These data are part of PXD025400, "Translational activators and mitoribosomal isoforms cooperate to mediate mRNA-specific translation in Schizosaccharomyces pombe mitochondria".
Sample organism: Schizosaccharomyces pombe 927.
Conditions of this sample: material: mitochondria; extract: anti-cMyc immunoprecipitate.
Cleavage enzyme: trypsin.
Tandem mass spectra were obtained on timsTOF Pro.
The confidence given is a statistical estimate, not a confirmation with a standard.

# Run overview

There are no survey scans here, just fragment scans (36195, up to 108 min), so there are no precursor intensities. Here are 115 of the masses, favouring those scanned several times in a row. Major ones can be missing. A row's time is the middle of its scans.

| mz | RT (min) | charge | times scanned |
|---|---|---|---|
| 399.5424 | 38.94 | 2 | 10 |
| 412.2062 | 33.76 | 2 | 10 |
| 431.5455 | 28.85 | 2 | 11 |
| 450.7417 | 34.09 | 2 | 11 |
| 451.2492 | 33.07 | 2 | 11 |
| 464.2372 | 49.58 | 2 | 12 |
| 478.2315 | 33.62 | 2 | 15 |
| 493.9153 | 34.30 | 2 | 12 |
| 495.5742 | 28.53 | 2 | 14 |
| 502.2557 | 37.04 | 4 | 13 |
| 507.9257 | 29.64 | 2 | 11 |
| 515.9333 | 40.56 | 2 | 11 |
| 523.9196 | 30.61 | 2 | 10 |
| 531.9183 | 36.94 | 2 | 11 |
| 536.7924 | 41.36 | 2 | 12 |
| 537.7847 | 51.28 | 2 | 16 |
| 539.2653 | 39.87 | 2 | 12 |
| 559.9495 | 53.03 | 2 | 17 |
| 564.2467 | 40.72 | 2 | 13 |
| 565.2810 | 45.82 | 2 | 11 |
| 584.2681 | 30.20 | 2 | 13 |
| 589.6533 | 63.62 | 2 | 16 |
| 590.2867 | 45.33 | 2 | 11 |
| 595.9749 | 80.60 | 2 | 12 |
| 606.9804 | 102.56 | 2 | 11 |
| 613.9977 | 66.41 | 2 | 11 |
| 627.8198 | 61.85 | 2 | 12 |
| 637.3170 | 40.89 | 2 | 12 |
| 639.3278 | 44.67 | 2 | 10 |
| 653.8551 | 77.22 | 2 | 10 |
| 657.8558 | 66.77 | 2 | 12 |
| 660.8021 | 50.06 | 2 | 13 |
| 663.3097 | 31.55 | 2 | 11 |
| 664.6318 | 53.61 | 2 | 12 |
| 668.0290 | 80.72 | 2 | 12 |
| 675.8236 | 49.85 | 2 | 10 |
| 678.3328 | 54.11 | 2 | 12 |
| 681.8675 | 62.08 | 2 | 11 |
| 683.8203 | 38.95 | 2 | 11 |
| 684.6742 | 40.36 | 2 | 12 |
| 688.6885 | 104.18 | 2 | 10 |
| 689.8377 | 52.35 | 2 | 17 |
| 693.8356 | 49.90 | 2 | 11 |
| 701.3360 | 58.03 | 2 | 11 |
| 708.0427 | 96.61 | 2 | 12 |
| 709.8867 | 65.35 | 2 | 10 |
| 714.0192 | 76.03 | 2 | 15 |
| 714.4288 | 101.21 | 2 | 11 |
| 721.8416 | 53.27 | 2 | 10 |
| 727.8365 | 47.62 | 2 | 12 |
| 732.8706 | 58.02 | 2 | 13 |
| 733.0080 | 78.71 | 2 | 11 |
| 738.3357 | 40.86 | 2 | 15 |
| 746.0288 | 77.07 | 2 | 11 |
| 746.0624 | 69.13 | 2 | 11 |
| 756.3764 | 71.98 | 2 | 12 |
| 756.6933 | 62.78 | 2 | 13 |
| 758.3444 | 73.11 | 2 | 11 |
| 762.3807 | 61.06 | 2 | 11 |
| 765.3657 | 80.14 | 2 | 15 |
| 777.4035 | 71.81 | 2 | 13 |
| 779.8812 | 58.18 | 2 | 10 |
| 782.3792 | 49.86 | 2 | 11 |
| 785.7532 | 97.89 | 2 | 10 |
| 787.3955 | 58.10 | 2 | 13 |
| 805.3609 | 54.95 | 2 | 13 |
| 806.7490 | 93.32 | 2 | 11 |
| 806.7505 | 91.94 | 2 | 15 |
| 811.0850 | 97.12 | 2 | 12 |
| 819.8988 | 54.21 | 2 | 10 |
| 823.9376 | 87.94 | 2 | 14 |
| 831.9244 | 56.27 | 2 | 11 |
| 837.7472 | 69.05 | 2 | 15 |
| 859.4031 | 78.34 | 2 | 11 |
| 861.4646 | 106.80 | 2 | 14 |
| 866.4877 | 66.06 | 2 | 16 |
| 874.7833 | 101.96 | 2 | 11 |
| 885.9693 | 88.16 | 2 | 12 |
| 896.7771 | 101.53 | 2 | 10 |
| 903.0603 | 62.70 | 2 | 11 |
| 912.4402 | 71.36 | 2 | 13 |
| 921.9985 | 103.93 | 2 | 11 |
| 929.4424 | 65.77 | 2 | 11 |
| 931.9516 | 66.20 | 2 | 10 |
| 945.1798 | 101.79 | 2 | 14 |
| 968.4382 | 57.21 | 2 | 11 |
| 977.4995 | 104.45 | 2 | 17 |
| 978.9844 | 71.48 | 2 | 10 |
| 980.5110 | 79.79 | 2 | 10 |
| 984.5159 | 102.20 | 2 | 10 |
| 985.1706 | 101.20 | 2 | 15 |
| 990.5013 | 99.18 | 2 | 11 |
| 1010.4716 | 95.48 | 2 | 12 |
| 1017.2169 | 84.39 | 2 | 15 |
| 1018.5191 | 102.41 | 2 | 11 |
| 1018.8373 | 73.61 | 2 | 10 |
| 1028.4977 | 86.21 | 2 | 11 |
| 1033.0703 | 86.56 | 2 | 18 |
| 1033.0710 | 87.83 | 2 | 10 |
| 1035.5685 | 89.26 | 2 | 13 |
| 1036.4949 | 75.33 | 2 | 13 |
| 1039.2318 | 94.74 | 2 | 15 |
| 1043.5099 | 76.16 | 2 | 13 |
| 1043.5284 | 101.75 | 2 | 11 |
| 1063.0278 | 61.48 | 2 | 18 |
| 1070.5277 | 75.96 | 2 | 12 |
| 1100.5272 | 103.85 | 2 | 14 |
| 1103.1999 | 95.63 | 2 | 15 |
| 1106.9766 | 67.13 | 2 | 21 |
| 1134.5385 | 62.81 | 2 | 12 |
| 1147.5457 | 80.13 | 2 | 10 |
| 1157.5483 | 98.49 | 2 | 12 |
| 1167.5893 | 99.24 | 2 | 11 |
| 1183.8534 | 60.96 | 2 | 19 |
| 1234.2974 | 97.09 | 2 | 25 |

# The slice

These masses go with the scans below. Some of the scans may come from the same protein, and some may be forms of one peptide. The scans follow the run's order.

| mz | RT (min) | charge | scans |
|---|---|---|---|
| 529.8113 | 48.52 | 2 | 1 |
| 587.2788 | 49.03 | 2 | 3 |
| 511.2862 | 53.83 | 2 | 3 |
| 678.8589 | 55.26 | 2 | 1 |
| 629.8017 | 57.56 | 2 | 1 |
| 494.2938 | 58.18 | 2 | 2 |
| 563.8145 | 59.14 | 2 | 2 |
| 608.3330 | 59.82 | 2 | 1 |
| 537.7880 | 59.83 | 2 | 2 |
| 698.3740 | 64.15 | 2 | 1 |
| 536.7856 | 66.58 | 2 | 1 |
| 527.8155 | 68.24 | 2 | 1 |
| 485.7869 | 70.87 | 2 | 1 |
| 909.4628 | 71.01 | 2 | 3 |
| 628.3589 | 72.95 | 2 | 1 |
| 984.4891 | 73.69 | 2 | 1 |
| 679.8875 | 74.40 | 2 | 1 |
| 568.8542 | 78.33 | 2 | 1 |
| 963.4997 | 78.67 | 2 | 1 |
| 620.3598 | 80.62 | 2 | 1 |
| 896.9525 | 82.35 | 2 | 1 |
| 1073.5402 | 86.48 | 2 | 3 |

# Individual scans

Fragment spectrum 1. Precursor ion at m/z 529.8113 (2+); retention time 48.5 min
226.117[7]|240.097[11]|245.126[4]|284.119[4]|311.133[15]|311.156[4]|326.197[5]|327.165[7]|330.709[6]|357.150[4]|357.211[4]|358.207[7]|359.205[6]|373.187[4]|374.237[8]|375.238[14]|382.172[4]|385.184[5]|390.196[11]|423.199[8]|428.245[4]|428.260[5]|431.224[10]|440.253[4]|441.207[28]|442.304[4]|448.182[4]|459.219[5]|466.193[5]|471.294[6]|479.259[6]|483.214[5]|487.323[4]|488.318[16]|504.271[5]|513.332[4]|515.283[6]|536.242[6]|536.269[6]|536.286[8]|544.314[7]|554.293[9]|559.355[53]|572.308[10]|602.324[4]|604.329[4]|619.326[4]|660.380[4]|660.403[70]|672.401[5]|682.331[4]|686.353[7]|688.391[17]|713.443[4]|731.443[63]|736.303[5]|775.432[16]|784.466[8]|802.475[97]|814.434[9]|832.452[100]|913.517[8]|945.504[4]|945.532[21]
Annotation: {"832.452": "y9", "945.532": "y10", "688.391": "y7", "775.432": "y8", "572.308": "b7", "814.434": "y9-H2O", "554.293": "b7-H2O", "374.237": "y3", "428.245": "b5", "357.211": "y3-NH3", "487.323": "y4"}
Possible peptides:
- IIGSGGSIINK: 0.99
Source protein: Vigilin 1 (vgl1, O59810)
Probable co-eluting peptide: EQAATAILSR, charge 2, m/z 530.29; its peaks: y4 488.318, y5 559.355, y6 660.403, y7 731.443, y8 802.475

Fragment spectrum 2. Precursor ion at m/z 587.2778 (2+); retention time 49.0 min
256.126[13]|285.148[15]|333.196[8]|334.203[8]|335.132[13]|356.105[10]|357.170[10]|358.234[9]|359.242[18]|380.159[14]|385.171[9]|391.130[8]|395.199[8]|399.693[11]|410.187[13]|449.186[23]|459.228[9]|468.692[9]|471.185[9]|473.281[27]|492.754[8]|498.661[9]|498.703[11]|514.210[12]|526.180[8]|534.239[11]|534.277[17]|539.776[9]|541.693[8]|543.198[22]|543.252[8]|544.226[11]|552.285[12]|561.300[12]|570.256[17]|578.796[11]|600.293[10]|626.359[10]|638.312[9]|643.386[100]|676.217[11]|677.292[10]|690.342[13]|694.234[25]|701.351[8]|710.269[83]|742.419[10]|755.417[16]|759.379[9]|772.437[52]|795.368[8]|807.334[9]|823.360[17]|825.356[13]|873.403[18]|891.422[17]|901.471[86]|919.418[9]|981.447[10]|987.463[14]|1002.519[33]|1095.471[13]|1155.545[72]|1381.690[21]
Annotation: {"710.269": "b7-H2O", "873.403": "y7-H2O", "823.360": "b8-H2O", "891.422": "y7", "380.159": "b4-NH3", "690.342": "y5", "561.300": "y4", "759.379": "y6-H2O", "333.196": "y2"}
Possible peptides:
- QGPNSEDIWK: 0.90
Source protein: Uncharacterized protein C227.17c (SPAC227.17c, Q9UTC2)
Probable co-eluting peptide: ATTEEGLNALR, charge 2, m/z 587.81; its peaks: y3 359.242, y4 473.281, y6 643.386, y8 901.471, y9 1002.519

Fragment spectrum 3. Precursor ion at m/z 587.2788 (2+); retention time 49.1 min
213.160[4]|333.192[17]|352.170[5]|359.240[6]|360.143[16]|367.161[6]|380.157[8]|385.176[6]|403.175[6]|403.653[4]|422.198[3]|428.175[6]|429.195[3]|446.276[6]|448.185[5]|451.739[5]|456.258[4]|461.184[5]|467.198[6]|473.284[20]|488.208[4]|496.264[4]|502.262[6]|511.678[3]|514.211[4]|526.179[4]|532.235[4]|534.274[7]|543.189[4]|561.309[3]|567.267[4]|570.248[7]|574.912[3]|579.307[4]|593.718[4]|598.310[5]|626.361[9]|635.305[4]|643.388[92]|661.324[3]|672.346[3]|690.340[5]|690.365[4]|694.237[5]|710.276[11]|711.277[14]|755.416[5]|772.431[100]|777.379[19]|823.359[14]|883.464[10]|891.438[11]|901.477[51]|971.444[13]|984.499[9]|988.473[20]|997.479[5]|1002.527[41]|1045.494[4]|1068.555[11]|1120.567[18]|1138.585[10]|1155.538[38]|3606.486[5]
Annotation: {"988.473": "y8", "777.379": "y6", "333.192": "y2", "823.359": "b8-H2O", "971.444": "y8-NH3", "710.276": "b7-H2O", "380.157": "b4-NH3", "446.276": "y3", "690.340": "y5", "1045.494": "y9"}
Possible peptides:
- QGPNSEDIWK: 0.99
Source protein: Uncharacterized protein C227.17c (SPAC227.17c, Q9UTC2)
Probable co-eluting peptide: ATTEEGLNALR, charge 2, m/z 587.81; its peaks: y3 359.240, y4 473.284, y6 643.388, y7 772.431, y8 901.477, y9 1002.527

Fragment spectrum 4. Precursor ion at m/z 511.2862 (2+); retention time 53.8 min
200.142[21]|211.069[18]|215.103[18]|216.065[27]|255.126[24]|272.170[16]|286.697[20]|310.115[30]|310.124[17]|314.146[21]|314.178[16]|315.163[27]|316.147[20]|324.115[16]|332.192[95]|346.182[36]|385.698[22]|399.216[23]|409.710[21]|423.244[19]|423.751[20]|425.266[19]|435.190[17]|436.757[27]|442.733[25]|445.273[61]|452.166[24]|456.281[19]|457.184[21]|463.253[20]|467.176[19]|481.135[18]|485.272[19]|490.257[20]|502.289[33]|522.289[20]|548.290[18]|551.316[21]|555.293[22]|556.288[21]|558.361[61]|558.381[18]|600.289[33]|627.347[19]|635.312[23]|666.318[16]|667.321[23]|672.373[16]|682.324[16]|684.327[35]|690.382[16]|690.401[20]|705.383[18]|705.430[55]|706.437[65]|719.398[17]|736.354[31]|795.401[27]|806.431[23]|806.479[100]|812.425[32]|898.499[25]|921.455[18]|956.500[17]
Annotation: {"806.479": "y7", "332.192": "y3", "558.361": "y5", "445.273": "y4", "705.430": "y6", "502.289": "precursor-H2O^2", "315.163": "y3-NH3", "463.253": "TTFL internal", "672.373": "b6-H2O", "690.382": "b6"}
Possible peptides:
- NTTFLIQGK: 0.99
Source protein: Vigilin 1 (vgl1, O59810)

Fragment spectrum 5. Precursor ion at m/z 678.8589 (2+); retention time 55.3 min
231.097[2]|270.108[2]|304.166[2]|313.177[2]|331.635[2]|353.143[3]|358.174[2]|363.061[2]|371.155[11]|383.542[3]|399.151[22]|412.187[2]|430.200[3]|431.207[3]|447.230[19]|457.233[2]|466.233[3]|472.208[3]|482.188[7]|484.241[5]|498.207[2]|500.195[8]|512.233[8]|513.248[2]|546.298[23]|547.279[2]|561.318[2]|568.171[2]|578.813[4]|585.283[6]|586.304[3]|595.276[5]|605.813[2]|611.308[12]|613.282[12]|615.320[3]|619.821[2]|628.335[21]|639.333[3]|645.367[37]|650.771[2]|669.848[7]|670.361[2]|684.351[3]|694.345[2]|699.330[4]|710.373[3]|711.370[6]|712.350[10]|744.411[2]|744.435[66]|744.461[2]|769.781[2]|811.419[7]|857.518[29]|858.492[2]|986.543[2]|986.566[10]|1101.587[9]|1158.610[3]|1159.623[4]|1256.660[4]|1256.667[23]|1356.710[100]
Annotation: {"1356.710": "precursor", "744.435": "y7", "645.367": "y6", "857.518": "y8", "546.298": "y5", "399.151": "PGDE internal", "628.335": "y12^2", "447.230": "y4", "613.282": "b6", "371.155": "b4", "712.350": "b7", "986.566": "y9", "1101.587": "y10", "500.195": "b5", "512.233": "PGDEI internal", "811.419": "b8", "482.188": "b5-H2O", "669.848": "precursor-H2O^2", "585.283": "a6", "595.276": "b6-H2O", "353.143": "b4-H2O", "1158.610": "y11", "430.200": "y4-NH3", "684.351": "a7", "694.345": "b7-H2O", "619.821": "y12-NH3^2", "270.108": "PGD internal"}
Possible peptides:
- TPGDEIVVVQGSR: 0.99
Source protein: Vigilin 1 (vgl1, O59810)

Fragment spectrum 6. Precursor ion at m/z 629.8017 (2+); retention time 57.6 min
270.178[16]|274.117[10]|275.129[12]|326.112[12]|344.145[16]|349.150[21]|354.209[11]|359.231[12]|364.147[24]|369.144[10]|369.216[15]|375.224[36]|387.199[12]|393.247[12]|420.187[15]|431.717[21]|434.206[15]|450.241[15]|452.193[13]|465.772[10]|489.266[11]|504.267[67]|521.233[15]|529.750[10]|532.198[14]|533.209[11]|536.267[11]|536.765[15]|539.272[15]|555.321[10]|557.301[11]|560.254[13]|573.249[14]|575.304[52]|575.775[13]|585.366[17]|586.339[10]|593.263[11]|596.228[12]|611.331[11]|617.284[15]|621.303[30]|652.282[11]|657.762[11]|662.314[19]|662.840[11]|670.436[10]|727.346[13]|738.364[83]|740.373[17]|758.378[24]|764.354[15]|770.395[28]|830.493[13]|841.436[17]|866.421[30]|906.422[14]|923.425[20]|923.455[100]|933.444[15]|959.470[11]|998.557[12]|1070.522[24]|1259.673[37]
Annotation: {"923.455": "y8", "738.364": "y6", "504.267": "y4", "575.304": "y5", "375.224": "y3", "866.421": "y7", "1070.522": "y9", "349.150": "GQY internal", "521.233": "b5", "434.206": "TFGQ internal", "420.187": "GQYA internal", "906.422": "y8-NH3", "557.301": "y5-H2O"}
Possible peptides:
- STFGQYAELDK: 0.99
Source protein: Uncharacterized protein C227.17c (SPAC227.17c, Q9UTC2)

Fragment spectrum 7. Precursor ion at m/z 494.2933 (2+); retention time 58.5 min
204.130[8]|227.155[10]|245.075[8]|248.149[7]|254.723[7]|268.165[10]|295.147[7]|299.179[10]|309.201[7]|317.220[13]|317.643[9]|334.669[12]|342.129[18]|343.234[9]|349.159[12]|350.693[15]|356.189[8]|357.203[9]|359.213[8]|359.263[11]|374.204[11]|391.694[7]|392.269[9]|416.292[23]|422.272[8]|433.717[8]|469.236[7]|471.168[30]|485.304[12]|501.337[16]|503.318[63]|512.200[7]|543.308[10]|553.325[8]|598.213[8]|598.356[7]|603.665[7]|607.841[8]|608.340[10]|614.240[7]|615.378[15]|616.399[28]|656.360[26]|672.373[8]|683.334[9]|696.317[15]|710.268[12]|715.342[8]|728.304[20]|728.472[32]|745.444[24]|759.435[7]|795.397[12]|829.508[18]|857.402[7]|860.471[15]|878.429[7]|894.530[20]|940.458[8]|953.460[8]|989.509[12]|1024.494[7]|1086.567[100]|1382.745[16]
Annotation: {"728.472": "y7", "829.508": "y8", "501.337": "y5", "615.378": "y6", "317.220": "y3", "204.130": "y2", "598.356": "y6-NH3", "469.236": "b5-H2O"}
Possible peptides:
- GTTLNAIIGK: 0.90
Source protein: Vigilin 1 (vgl1, O59810)

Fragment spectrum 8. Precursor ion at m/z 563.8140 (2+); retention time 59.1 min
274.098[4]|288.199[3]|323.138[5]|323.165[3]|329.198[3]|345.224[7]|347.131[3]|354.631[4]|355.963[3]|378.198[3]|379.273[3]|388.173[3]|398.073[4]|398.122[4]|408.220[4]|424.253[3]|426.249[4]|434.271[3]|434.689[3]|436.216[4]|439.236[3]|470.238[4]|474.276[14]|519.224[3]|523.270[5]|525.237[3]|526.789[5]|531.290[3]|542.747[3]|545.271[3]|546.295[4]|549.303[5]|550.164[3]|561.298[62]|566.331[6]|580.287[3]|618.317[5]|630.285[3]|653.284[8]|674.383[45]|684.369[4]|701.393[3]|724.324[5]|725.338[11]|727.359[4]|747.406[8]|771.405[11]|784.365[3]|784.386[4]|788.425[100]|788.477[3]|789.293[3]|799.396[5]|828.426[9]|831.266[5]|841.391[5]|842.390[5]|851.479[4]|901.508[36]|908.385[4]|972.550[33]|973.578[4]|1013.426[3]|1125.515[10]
Annotation: {"788.425": "y7", "561.298": "y5", "674.383": "y6", "901.508": "y8", "972.550": "y9", "771.405": "y7-NH3", "345.224": "y3", "566.331": "b6", "526.789": "y10-NH3^2", "549.303": "b6-NH3", "436.216": "b5-NH3", "288.199": "y2"}
Possible peptides:
- GPALNISEGIR: 0.99
Source protein: Vigilin 1 (vgl1, O59810)

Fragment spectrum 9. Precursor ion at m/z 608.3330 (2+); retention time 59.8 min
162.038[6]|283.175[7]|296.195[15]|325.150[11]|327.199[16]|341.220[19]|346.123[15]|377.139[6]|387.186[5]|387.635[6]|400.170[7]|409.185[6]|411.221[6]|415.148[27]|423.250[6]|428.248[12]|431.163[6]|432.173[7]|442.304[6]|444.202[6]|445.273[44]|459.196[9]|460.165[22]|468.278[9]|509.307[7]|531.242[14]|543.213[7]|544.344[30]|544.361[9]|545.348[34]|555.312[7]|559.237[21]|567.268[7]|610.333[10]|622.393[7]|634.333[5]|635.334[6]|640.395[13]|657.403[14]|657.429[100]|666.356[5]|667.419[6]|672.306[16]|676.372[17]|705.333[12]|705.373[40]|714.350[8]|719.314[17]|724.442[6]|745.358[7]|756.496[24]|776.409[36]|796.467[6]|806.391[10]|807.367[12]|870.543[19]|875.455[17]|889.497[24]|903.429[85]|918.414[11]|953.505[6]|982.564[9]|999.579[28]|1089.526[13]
Annotation: {"657.429": "y6", "445.273": "y4", "544.344": "y5", "999.579": "y9", "756.496": "y7", "460.165": "b4", "559.237": "b5", "870.543": "y8", "341.220": "IVQ internal", "327.199": "NVI internal", "672.306": "b6", "346.123": "b3", "531.242": "a5", "640.395": "y6-NH3", "428.248": "y4-NH3", "982.564": "y9-NH3", "432.173": "a4"}
Possible peptides:
- SEENVIVQLGK: 0.99
Source protein: Vigilin 1 (vgl1, O59810)

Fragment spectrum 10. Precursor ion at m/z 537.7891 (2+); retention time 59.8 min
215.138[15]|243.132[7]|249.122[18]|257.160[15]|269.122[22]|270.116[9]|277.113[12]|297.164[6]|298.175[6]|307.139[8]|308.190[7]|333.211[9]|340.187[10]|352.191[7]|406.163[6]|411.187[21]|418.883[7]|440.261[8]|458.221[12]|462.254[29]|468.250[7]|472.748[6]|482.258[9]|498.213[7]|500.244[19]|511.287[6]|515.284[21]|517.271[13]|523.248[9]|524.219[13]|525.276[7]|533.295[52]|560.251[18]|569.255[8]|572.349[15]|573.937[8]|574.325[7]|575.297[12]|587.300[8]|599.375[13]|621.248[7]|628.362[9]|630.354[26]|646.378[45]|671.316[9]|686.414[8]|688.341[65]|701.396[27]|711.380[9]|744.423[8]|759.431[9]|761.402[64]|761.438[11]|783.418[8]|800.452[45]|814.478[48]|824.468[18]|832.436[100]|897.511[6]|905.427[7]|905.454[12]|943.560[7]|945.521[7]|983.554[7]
Annotation: {"832.436": "y8", "761.402": "y7", "533.295": "y5", "646.378": "y6", "462.254": "y4", "411.187": "b4-H2O", "515.284": "y5-H2O", "215.138": "a2", "333.211": "y3", "628.362": "y6-H2O", "945.521": "y9", "243.132": "b2"}
Possible peptides:
- ELADLAESVK: 0.99
Source protein: Vigilin 1 (vgl1, O59810)

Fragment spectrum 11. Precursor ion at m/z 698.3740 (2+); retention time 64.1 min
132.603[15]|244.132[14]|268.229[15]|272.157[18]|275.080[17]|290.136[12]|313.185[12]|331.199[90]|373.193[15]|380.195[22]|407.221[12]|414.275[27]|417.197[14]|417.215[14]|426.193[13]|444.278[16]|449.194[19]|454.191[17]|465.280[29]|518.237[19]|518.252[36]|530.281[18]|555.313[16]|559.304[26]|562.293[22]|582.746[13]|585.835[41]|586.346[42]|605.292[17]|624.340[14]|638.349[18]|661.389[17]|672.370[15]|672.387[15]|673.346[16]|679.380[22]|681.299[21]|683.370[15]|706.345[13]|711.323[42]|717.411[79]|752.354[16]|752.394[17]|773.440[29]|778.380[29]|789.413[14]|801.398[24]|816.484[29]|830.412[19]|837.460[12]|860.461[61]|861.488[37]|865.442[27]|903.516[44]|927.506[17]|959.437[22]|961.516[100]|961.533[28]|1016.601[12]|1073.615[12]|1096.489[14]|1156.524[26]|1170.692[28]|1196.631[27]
Annotation: {"961.516": "y9", "331.199": "y3", "860.461": "y8", "518.252": "b5-H2O", "773.440": "y7", "559.304": "y5", "272.157": "b3", "605.292": "b6-H2O", "444.278": "y4", "672.387": "y6", "417.197": "STID internal", "417.215": "b4-H2O", "706.345": "b7-H2O", "313.185": "y3-H2O"}
Possible peptides:
- SIAYTSTIDIPSK: 0.99
Source protein: Vigilin 1 (vgl1, O59810)

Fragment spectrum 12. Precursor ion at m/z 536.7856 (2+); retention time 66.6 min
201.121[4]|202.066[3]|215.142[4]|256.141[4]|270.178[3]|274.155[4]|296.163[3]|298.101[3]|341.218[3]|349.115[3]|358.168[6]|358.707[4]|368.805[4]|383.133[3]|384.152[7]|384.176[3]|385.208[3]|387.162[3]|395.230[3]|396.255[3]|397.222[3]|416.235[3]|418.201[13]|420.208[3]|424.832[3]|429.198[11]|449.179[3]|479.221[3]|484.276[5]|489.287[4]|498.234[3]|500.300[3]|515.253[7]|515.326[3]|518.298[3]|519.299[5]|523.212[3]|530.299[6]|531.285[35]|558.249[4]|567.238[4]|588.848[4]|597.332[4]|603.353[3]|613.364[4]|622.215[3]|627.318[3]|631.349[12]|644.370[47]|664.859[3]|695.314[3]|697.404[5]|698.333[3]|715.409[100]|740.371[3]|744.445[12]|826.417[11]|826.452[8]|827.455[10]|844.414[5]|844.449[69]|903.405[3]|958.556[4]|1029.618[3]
Annotation: {"715.409": "y6", "844.449": "y7", "644.370": "y5", "531.285": "y4", "418.201": "y3", "429.198": "b4", "826.452": "y7-H2O", "697.404": "y6-H2O", "201.121": "a2", "341.218": "IIN internal"}
Possible peptides:
- DIEAIINER: 0.99
Source protein: Vigilin 1 (vgl1, O59810)

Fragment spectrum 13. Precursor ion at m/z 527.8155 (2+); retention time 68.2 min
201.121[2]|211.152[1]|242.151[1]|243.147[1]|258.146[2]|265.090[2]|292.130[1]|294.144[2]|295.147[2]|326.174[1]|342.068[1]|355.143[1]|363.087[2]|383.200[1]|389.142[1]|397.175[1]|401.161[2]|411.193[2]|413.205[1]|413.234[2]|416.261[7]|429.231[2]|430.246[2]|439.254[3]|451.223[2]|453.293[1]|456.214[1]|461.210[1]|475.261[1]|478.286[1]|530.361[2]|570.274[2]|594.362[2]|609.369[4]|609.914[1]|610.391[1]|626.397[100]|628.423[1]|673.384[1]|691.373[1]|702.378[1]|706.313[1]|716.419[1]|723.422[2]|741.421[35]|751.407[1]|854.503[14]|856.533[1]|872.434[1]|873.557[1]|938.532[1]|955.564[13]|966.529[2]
Annotation: {"626.397": "y5", "741.421": "y6", "854.503": "y7", "955.564": "y8", "416.261": "y3", "609.369": "y5-NH3", "439.254": "IDPL internal", "429.231": "b4", "201.121": "b2", "723.422": "y6-H2O", "938.532": "y8-NH3", "478.286": "y8^2", "242.151": "LQ internal"}
Possible peptides:
- VTIDPLLQR: 0.99
Source protein: Vigilin 1 (vgl1, O59810)

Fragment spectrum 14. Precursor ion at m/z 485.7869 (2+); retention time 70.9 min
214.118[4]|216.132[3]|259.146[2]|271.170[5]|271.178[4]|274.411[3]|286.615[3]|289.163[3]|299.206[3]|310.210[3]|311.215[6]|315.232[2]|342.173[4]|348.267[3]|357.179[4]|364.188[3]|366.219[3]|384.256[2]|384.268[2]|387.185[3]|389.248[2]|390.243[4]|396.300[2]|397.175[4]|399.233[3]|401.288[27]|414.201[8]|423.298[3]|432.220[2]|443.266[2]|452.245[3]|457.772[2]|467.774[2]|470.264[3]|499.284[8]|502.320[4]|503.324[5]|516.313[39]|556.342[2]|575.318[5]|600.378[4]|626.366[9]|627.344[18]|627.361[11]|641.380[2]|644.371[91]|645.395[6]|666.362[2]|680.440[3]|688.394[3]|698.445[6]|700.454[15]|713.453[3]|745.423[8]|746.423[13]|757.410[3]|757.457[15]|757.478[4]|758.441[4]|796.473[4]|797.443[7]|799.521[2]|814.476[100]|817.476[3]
Annotation: {"814.476": "y7", "644.371": "y5", "516.313": "y4", "401.288": "y3", "627.344": "y5-NH3", "757.457": "y6", "626.366": "y5-H2O", "414.201": "GIQD internal", "499.284": "y4-NH3", "797.443": "y7-NH3", "357.179": "IQD internal", "796.473": "y7-H2O", "214.118": "b3", "271.178": "y2-NH3", "399.233": "y7-NH3^2", "470.264": "IQDI internal", "384.256": "y3-NH3"}
Possible peptides:
- GVGIQDILR: 0.99
Source protein: Vigilin 1 (vgl1, O59810)

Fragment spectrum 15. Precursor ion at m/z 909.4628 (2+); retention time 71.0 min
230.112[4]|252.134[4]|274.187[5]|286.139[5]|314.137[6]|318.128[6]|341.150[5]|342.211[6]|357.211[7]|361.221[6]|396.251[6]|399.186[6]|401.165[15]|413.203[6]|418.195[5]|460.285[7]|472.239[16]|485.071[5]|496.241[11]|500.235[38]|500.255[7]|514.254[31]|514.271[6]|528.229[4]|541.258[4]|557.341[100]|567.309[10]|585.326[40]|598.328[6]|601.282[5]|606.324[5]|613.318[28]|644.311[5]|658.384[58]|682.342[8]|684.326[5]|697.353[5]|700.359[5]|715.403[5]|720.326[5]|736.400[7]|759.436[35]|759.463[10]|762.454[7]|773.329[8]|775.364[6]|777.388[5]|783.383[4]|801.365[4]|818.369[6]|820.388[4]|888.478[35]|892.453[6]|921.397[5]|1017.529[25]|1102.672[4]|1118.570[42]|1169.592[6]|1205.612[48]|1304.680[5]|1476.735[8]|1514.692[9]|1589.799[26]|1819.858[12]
Annotation: {"557.341": "y5", "658.384": "y6", "1205.612": "y11", "1118.570": "y10", "585.326": "a6", "888.478": "y8", "759.436": "y7", "514.254": "b5", "613.318": "b6", "1589.799": "y15", "1017.529": "y9", "401.165": "DIGD internal", "496.241": "b5-H2O", "1476.735": "y14", "682.342": "b7-H2O", "460.285": "y4", "500.255": "y9-H2O^2", "361.221": "y3", "318.128": "STE internal", "700.359": "b7", "286.139": "DIG internal", "1304.680": "y12", "274.187": "y2", "783.383": "b8-H2O"}
Possible peptides:
- IDIGDVSTEETTPVSVR: 0.99
Source protein: Vigilin 1 (vgl1, O59810)

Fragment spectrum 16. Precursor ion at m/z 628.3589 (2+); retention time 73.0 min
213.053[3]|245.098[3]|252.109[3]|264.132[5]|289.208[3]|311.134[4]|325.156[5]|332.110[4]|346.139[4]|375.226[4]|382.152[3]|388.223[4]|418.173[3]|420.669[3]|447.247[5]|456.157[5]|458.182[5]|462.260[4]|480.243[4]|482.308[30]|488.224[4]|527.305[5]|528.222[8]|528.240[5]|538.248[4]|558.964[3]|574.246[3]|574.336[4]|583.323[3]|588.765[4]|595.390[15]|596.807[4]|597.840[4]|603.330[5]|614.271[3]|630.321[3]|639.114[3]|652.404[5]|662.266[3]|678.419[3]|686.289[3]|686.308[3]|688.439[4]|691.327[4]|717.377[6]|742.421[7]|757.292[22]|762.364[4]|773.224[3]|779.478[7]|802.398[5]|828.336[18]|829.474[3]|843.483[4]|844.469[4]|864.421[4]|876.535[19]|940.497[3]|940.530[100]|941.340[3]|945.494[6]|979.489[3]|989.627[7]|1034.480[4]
Annotation: {"940.530": "y8", "482.308": "y4", "595.390": "y5", "779.478": "y7-CH4SO", "742.421": "y6", "527.305": "y9^2", "843.483": "y7", "346.139": "PTM[Oxidation] internal", "462.260": "y8-NH3^2"}
Possible peptides:
- TTIPTM[Oxidation]LPIPR: 0.99
Source protein: Vigilin 1 (vgl1, O59810)

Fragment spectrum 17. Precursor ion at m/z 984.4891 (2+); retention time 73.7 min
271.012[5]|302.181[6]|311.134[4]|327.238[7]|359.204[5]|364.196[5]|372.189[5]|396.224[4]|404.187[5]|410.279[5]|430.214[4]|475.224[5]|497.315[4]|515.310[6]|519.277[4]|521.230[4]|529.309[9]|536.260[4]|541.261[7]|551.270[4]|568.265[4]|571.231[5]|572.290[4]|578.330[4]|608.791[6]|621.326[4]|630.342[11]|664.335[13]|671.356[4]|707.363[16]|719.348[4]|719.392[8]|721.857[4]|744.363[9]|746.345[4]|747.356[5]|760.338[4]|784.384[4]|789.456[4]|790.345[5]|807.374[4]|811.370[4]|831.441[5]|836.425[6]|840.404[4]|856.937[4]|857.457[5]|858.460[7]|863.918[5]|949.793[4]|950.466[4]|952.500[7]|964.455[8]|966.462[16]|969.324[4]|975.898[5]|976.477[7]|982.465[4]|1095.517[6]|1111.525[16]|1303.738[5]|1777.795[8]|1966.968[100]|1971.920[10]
Annotation: {"707.363": "y7", "1111.525": "y10", "744.363": "b7", "964.455": "y9", "857.457": "b8", "863.918": "y15^2", "807.374": "y14^2", "519.277": "y5"}
Possible peptides:
- LAGIM[Oxidation]QNIFEQSTDVASK: 0.90
Source protein: NADP-specific glutamate dehydrogenase (gdh1, P78804)

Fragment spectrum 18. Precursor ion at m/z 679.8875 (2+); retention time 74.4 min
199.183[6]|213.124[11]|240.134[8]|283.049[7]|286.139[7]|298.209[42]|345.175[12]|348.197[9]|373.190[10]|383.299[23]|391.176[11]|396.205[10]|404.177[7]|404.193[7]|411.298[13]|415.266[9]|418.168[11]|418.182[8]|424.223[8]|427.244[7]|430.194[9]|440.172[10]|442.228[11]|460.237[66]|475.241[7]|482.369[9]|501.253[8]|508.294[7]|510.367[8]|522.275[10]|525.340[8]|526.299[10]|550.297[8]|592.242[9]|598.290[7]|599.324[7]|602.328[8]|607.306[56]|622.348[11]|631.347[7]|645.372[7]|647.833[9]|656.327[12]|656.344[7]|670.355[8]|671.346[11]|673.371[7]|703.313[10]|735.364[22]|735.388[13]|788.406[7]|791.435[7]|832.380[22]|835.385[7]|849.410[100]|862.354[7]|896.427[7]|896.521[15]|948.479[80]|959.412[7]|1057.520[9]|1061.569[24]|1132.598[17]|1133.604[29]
Annotation: {"849.410": "y7", "948.479": "y8", "460.237": "y4", "607.306": "y5", "298.209": "b3", "1061.569": "y9", "383.299": "a4", "735.364": "y6", "832.380": "y7-NH3", "1132.598": "y10", "411.298": "b4", "345.175": "y3-H2O", "442.228": "y4-H2O", "373.190": "QFP internal", "522.275": "y9-H2O^2", "482.369": "a5", "510.367": "b5", "199.183": "a2"}
Possible peptides:
- LLALVNQFPESK: 0.99
Source protein: Vigilin 1 (vgl1, O59810)

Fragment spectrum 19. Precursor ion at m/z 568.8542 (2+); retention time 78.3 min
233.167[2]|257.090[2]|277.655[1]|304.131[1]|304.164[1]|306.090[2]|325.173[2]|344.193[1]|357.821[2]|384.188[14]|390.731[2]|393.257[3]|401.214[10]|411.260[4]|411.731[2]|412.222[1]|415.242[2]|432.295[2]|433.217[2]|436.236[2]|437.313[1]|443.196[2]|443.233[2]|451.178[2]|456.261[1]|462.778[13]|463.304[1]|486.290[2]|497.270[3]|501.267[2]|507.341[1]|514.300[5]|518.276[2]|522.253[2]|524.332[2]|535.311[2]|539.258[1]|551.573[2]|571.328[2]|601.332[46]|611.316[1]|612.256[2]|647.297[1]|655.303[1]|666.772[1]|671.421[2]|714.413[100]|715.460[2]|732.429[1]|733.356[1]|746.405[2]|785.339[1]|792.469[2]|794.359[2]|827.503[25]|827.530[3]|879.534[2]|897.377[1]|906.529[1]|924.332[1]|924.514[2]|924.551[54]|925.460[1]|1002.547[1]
Annotation: {"714.413": "y6", "924.551": "y8", "601.332": "y5", "827.503": "y7", "384.188": "y3-NH3", "462.778": "y8^2", "401.214": "y3", "514.300": "y4", "411.260": "PIIS internal", "497.270": "y4-NH3", "437.313": "LPII internal", "304.164": "y2", "906.529": "y8-H2O"}
Possible peptides:
- VLPIISIPER: 0.99
Source protein: NADP-specific glutamate dehydrogenase (gdh1, P78804)

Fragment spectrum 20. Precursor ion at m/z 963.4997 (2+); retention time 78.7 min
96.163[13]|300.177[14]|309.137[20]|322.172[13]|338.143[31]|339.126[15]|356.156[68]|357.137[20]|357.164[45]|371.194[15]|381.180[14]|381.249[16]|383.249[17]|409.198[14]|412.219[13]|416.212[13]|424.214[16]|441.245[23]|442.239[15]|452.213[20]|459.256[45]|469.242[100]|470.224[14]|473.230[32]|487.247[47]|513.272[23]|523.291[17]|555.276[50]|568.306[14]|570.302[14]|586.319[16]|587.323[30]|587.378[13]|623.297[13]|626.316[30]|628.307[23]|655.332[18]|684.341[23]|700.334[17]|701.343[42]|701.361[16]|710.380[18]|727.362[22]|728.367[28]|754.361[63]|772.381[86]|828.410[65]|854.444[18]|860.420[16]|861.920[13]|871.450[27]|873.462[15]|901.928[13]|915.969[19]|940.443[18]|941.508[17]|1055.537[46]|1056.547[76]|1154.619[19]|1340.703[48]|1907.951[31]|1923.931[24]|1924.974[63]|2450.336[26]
Annotation: {"469.242": "b5-H2O", "772.381": "b8", "356.156": "b4-H2O", "828.410": "y8", "555.276": "y5", "487.247": "b5", "1055.537": "y10", "459.256": "a5", "701.343": "b7", "626.316": "y6", "871.450": "b9", "727.362": "y7", "357.137": "b4-NH3", "1154.619": "y11", "586.319": "b6", "568.306": "b6-H2O", "470.224": "b5-NH3", "416.212": "NSTI internal"}
Possible peptides:
- ANSTIVDAVNITTAYASSK: 0.99
Source protein: Vigilin 1 (vgl1, O59810)

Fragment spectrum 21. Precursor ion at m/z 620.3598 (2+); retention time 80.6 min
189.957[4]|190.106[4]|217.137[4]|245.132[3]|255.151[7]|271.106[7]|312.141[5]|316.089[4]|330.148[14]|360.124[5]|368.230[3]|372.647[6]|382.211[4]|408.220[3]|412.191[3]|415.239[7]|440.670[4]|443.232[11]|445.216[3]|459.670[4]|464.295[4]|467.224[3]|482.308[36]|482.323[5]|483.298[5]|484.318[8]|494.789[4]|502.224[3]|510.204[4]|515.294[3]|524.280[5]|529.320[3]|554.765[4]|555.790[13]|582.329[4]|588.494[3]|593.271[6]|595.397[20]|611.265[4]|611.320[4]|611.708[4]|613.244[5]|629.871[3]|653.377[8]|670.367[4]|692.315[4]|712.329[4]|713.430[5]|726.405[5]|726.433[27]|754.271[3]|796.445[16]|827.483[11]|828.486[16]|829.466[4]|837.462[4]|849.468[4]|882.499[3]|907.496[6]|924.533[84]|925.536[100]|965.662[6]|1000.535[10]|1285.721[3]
Against scan 16, this peptide measures about 16.00 Da lighter. Recurring here: that scan's y4 and y5. Moved by the same mass: that scan's y6 to 726.433, y7 to 827.483, y8 to 924.533.
Annotation: {"924.533": "y8", "482.308": "y4", "726.433": "y6", "595.397": "y5", "330.148": "PTM internal", "827.483": "y7", "443.232": "IPTM internal", "464.295": "y4-H2O", "368.230": "y3-NH3"}
Possible peptides:
- TTIPTMLPIPR: 0.99
Source protein: Vigilin 1 (vgl1, O59810)

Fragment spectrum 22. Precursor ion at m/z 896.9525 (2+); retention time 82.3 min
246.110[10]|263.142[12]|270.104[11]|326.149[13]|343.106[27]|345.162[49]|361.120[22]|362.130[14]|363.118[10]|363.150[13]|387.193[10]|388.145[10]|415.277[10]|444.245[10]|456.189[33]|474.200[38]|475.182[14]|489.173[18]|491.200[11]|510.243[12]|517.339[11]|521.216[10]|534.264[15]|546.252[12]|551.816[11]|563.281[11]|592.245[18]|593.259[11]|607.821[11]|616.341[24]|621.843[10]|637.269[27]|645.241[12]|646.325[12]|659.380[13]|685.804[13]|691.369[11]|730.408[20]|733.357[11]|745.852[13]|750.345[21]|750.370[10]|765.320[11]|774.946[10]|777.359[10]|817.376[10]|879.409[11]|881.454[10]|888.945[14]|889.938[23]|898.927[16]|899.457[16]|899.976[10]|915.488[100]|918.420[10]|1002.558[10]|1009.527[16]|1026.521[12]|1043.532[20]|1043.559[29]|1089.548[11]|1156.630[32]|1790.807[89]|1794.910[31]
Annotation: {"915.488": "y8", "474.200": "b4", "456.189": "b4-H2O", "1156.630": "y10", "1043.559": "y9", "637.269": "b5", "343.106": "b3-H2O", "361.120": "b3", "750.345": "b6", "730.408": "y6", "659.380": "y5", "1026.521": "y9-NH3", "918.420": "b8-NH3"}
Possible peptides:
- EC[Carbamidomethyl]ALYLQGQAEELLR: 0.99
Source protein: Vigilin 1 (vgl1, O59810)

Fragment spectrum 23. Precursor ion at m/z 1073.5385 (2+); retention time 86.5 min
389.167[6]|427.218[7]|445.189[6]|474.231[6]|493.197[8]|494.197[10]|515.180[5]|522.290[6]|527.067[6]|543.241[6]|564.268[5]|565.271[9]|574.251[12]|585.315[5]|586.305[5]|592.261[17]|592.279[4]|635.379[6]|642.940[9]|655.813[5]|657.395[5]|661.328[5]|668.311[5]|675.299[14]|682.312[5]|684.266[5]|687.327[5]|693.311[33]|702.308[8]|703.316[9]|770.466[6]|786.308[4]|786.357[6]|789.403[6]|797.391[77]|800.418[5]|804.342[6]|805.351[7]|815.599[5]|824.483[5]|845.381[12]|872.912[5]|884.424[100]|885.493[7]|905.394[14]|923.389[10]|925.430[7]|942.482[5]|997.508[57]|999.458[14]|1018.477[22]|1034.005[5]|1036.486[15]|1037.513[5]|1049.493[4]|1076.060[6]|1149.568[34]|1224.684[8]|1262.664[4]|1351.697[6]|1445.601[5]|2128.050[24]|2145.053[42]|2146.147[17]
Annotation: {"884.424": "y8", "797.391": "y7", "997.508": "y9", "1149.568": "b10", "693.311": "b6", "1018.477": "b9-H2O", "592.261": "b5", "1036.486": "b9", "905.394": "b8-H2O", "675.299": "b6-H2O", "574.251": "b5-H2O", "493.197": "b4", "804.342": "b7-H2O", "585.315": "y5", "564.268": "a5", "1262.664": "b11"}
Possible peptides:
- ETDFVTETLILSPDNQAPR: 0.99
Source protein: Vigilin 1 (vgl1, O59810)

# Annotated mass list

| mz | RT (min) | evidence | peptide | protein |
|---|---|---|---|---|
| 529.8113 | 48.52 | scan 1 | IIGSGGSIINK | vgl1 |
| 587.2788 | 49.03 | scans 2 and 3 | QGPNSEDIWK | SPAC227.17c |
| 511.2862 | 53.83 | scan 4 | NTTFLIQGK | vgl1 |
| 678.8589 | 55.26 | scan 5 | TPGDEIVVVQGSR | vgl1 |
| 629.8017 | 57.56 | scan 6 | STFGQYAELDK | SPAC227.17c |
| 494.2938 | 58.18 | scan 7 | GTTLNAIIGK | vgl1 |
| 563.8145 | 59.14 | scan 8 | GPALNISEGIR | vgl1 |
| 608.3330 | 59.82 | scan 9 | SEENVIVQLGK | vgl1 |
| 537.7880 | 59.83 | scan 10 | ELADLAESVK | vgl1 |
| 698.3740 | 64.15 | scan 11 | SIAYTSTIDIPSK | vgl1 |
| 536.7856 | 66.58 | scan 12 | DIEAIINER | vgl1 |
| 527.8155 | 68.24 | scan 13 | VTIDPLLQR | vgl1 |
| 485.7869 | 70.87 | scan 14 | GVGIQDILR | vgl1 |
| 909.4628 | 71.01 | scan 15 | IDIGDVSTEETTPVSVR | vgl1 |
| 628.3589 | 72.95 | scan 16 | TTIPTM[Oxidation]LPIPR | vgl1 |
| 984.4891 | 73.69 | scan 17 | LAGIM[Oxidation]QNIFEQSTDVASK | gdh1 |
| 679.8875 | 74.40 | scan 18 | LLALVNQFPESK | vgl1 |
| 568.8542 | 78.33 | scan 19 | VLPIISIPER | gdh1 |
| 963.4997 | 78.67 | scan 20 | ANSTIVDAVNITTAYASSK | vgl1 |
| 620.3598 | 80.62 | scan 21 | TTIPTMLPIPR | vgl1 |
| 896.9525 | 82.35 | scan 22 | EC[Carbamidomethyl]ALYLQGQAEELLR | vgl1 |
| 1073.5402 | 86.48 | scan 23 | ETDFVTETLILSPDNQAPR | vgl1 |

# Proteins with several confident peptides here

- Scans 1, 4, 5, 7, 8, 9, 10, 11, 12, 13, 14, 15, 16, 18, 20, 21, 22 and 23: 17 peptides of Vigilin 1 (vgl1, O59810). These scans cover residues 157-175, 210-218, 327-335, 400-425, 436-444, 466-476, 482-500, 565-576, 580-588, 640-649, 678-698, 892-904, 928-944, 1234-1244 and 1258-1270 of its 1291 residues.
- Scans 2, 3 and 6: 2 peptides of Uncharacterized protein C227.17c (SPAC227.17c, Q9UTC2). These scans cover residues 11-21 and 103-112 of its 121 residues.
- Scans 17 and 19: 2 peptides of NADP-specific glutamate dehydrogenase (gdh1, P78804). These scans cover residues 35-44 and 399-416 of its 451 residues.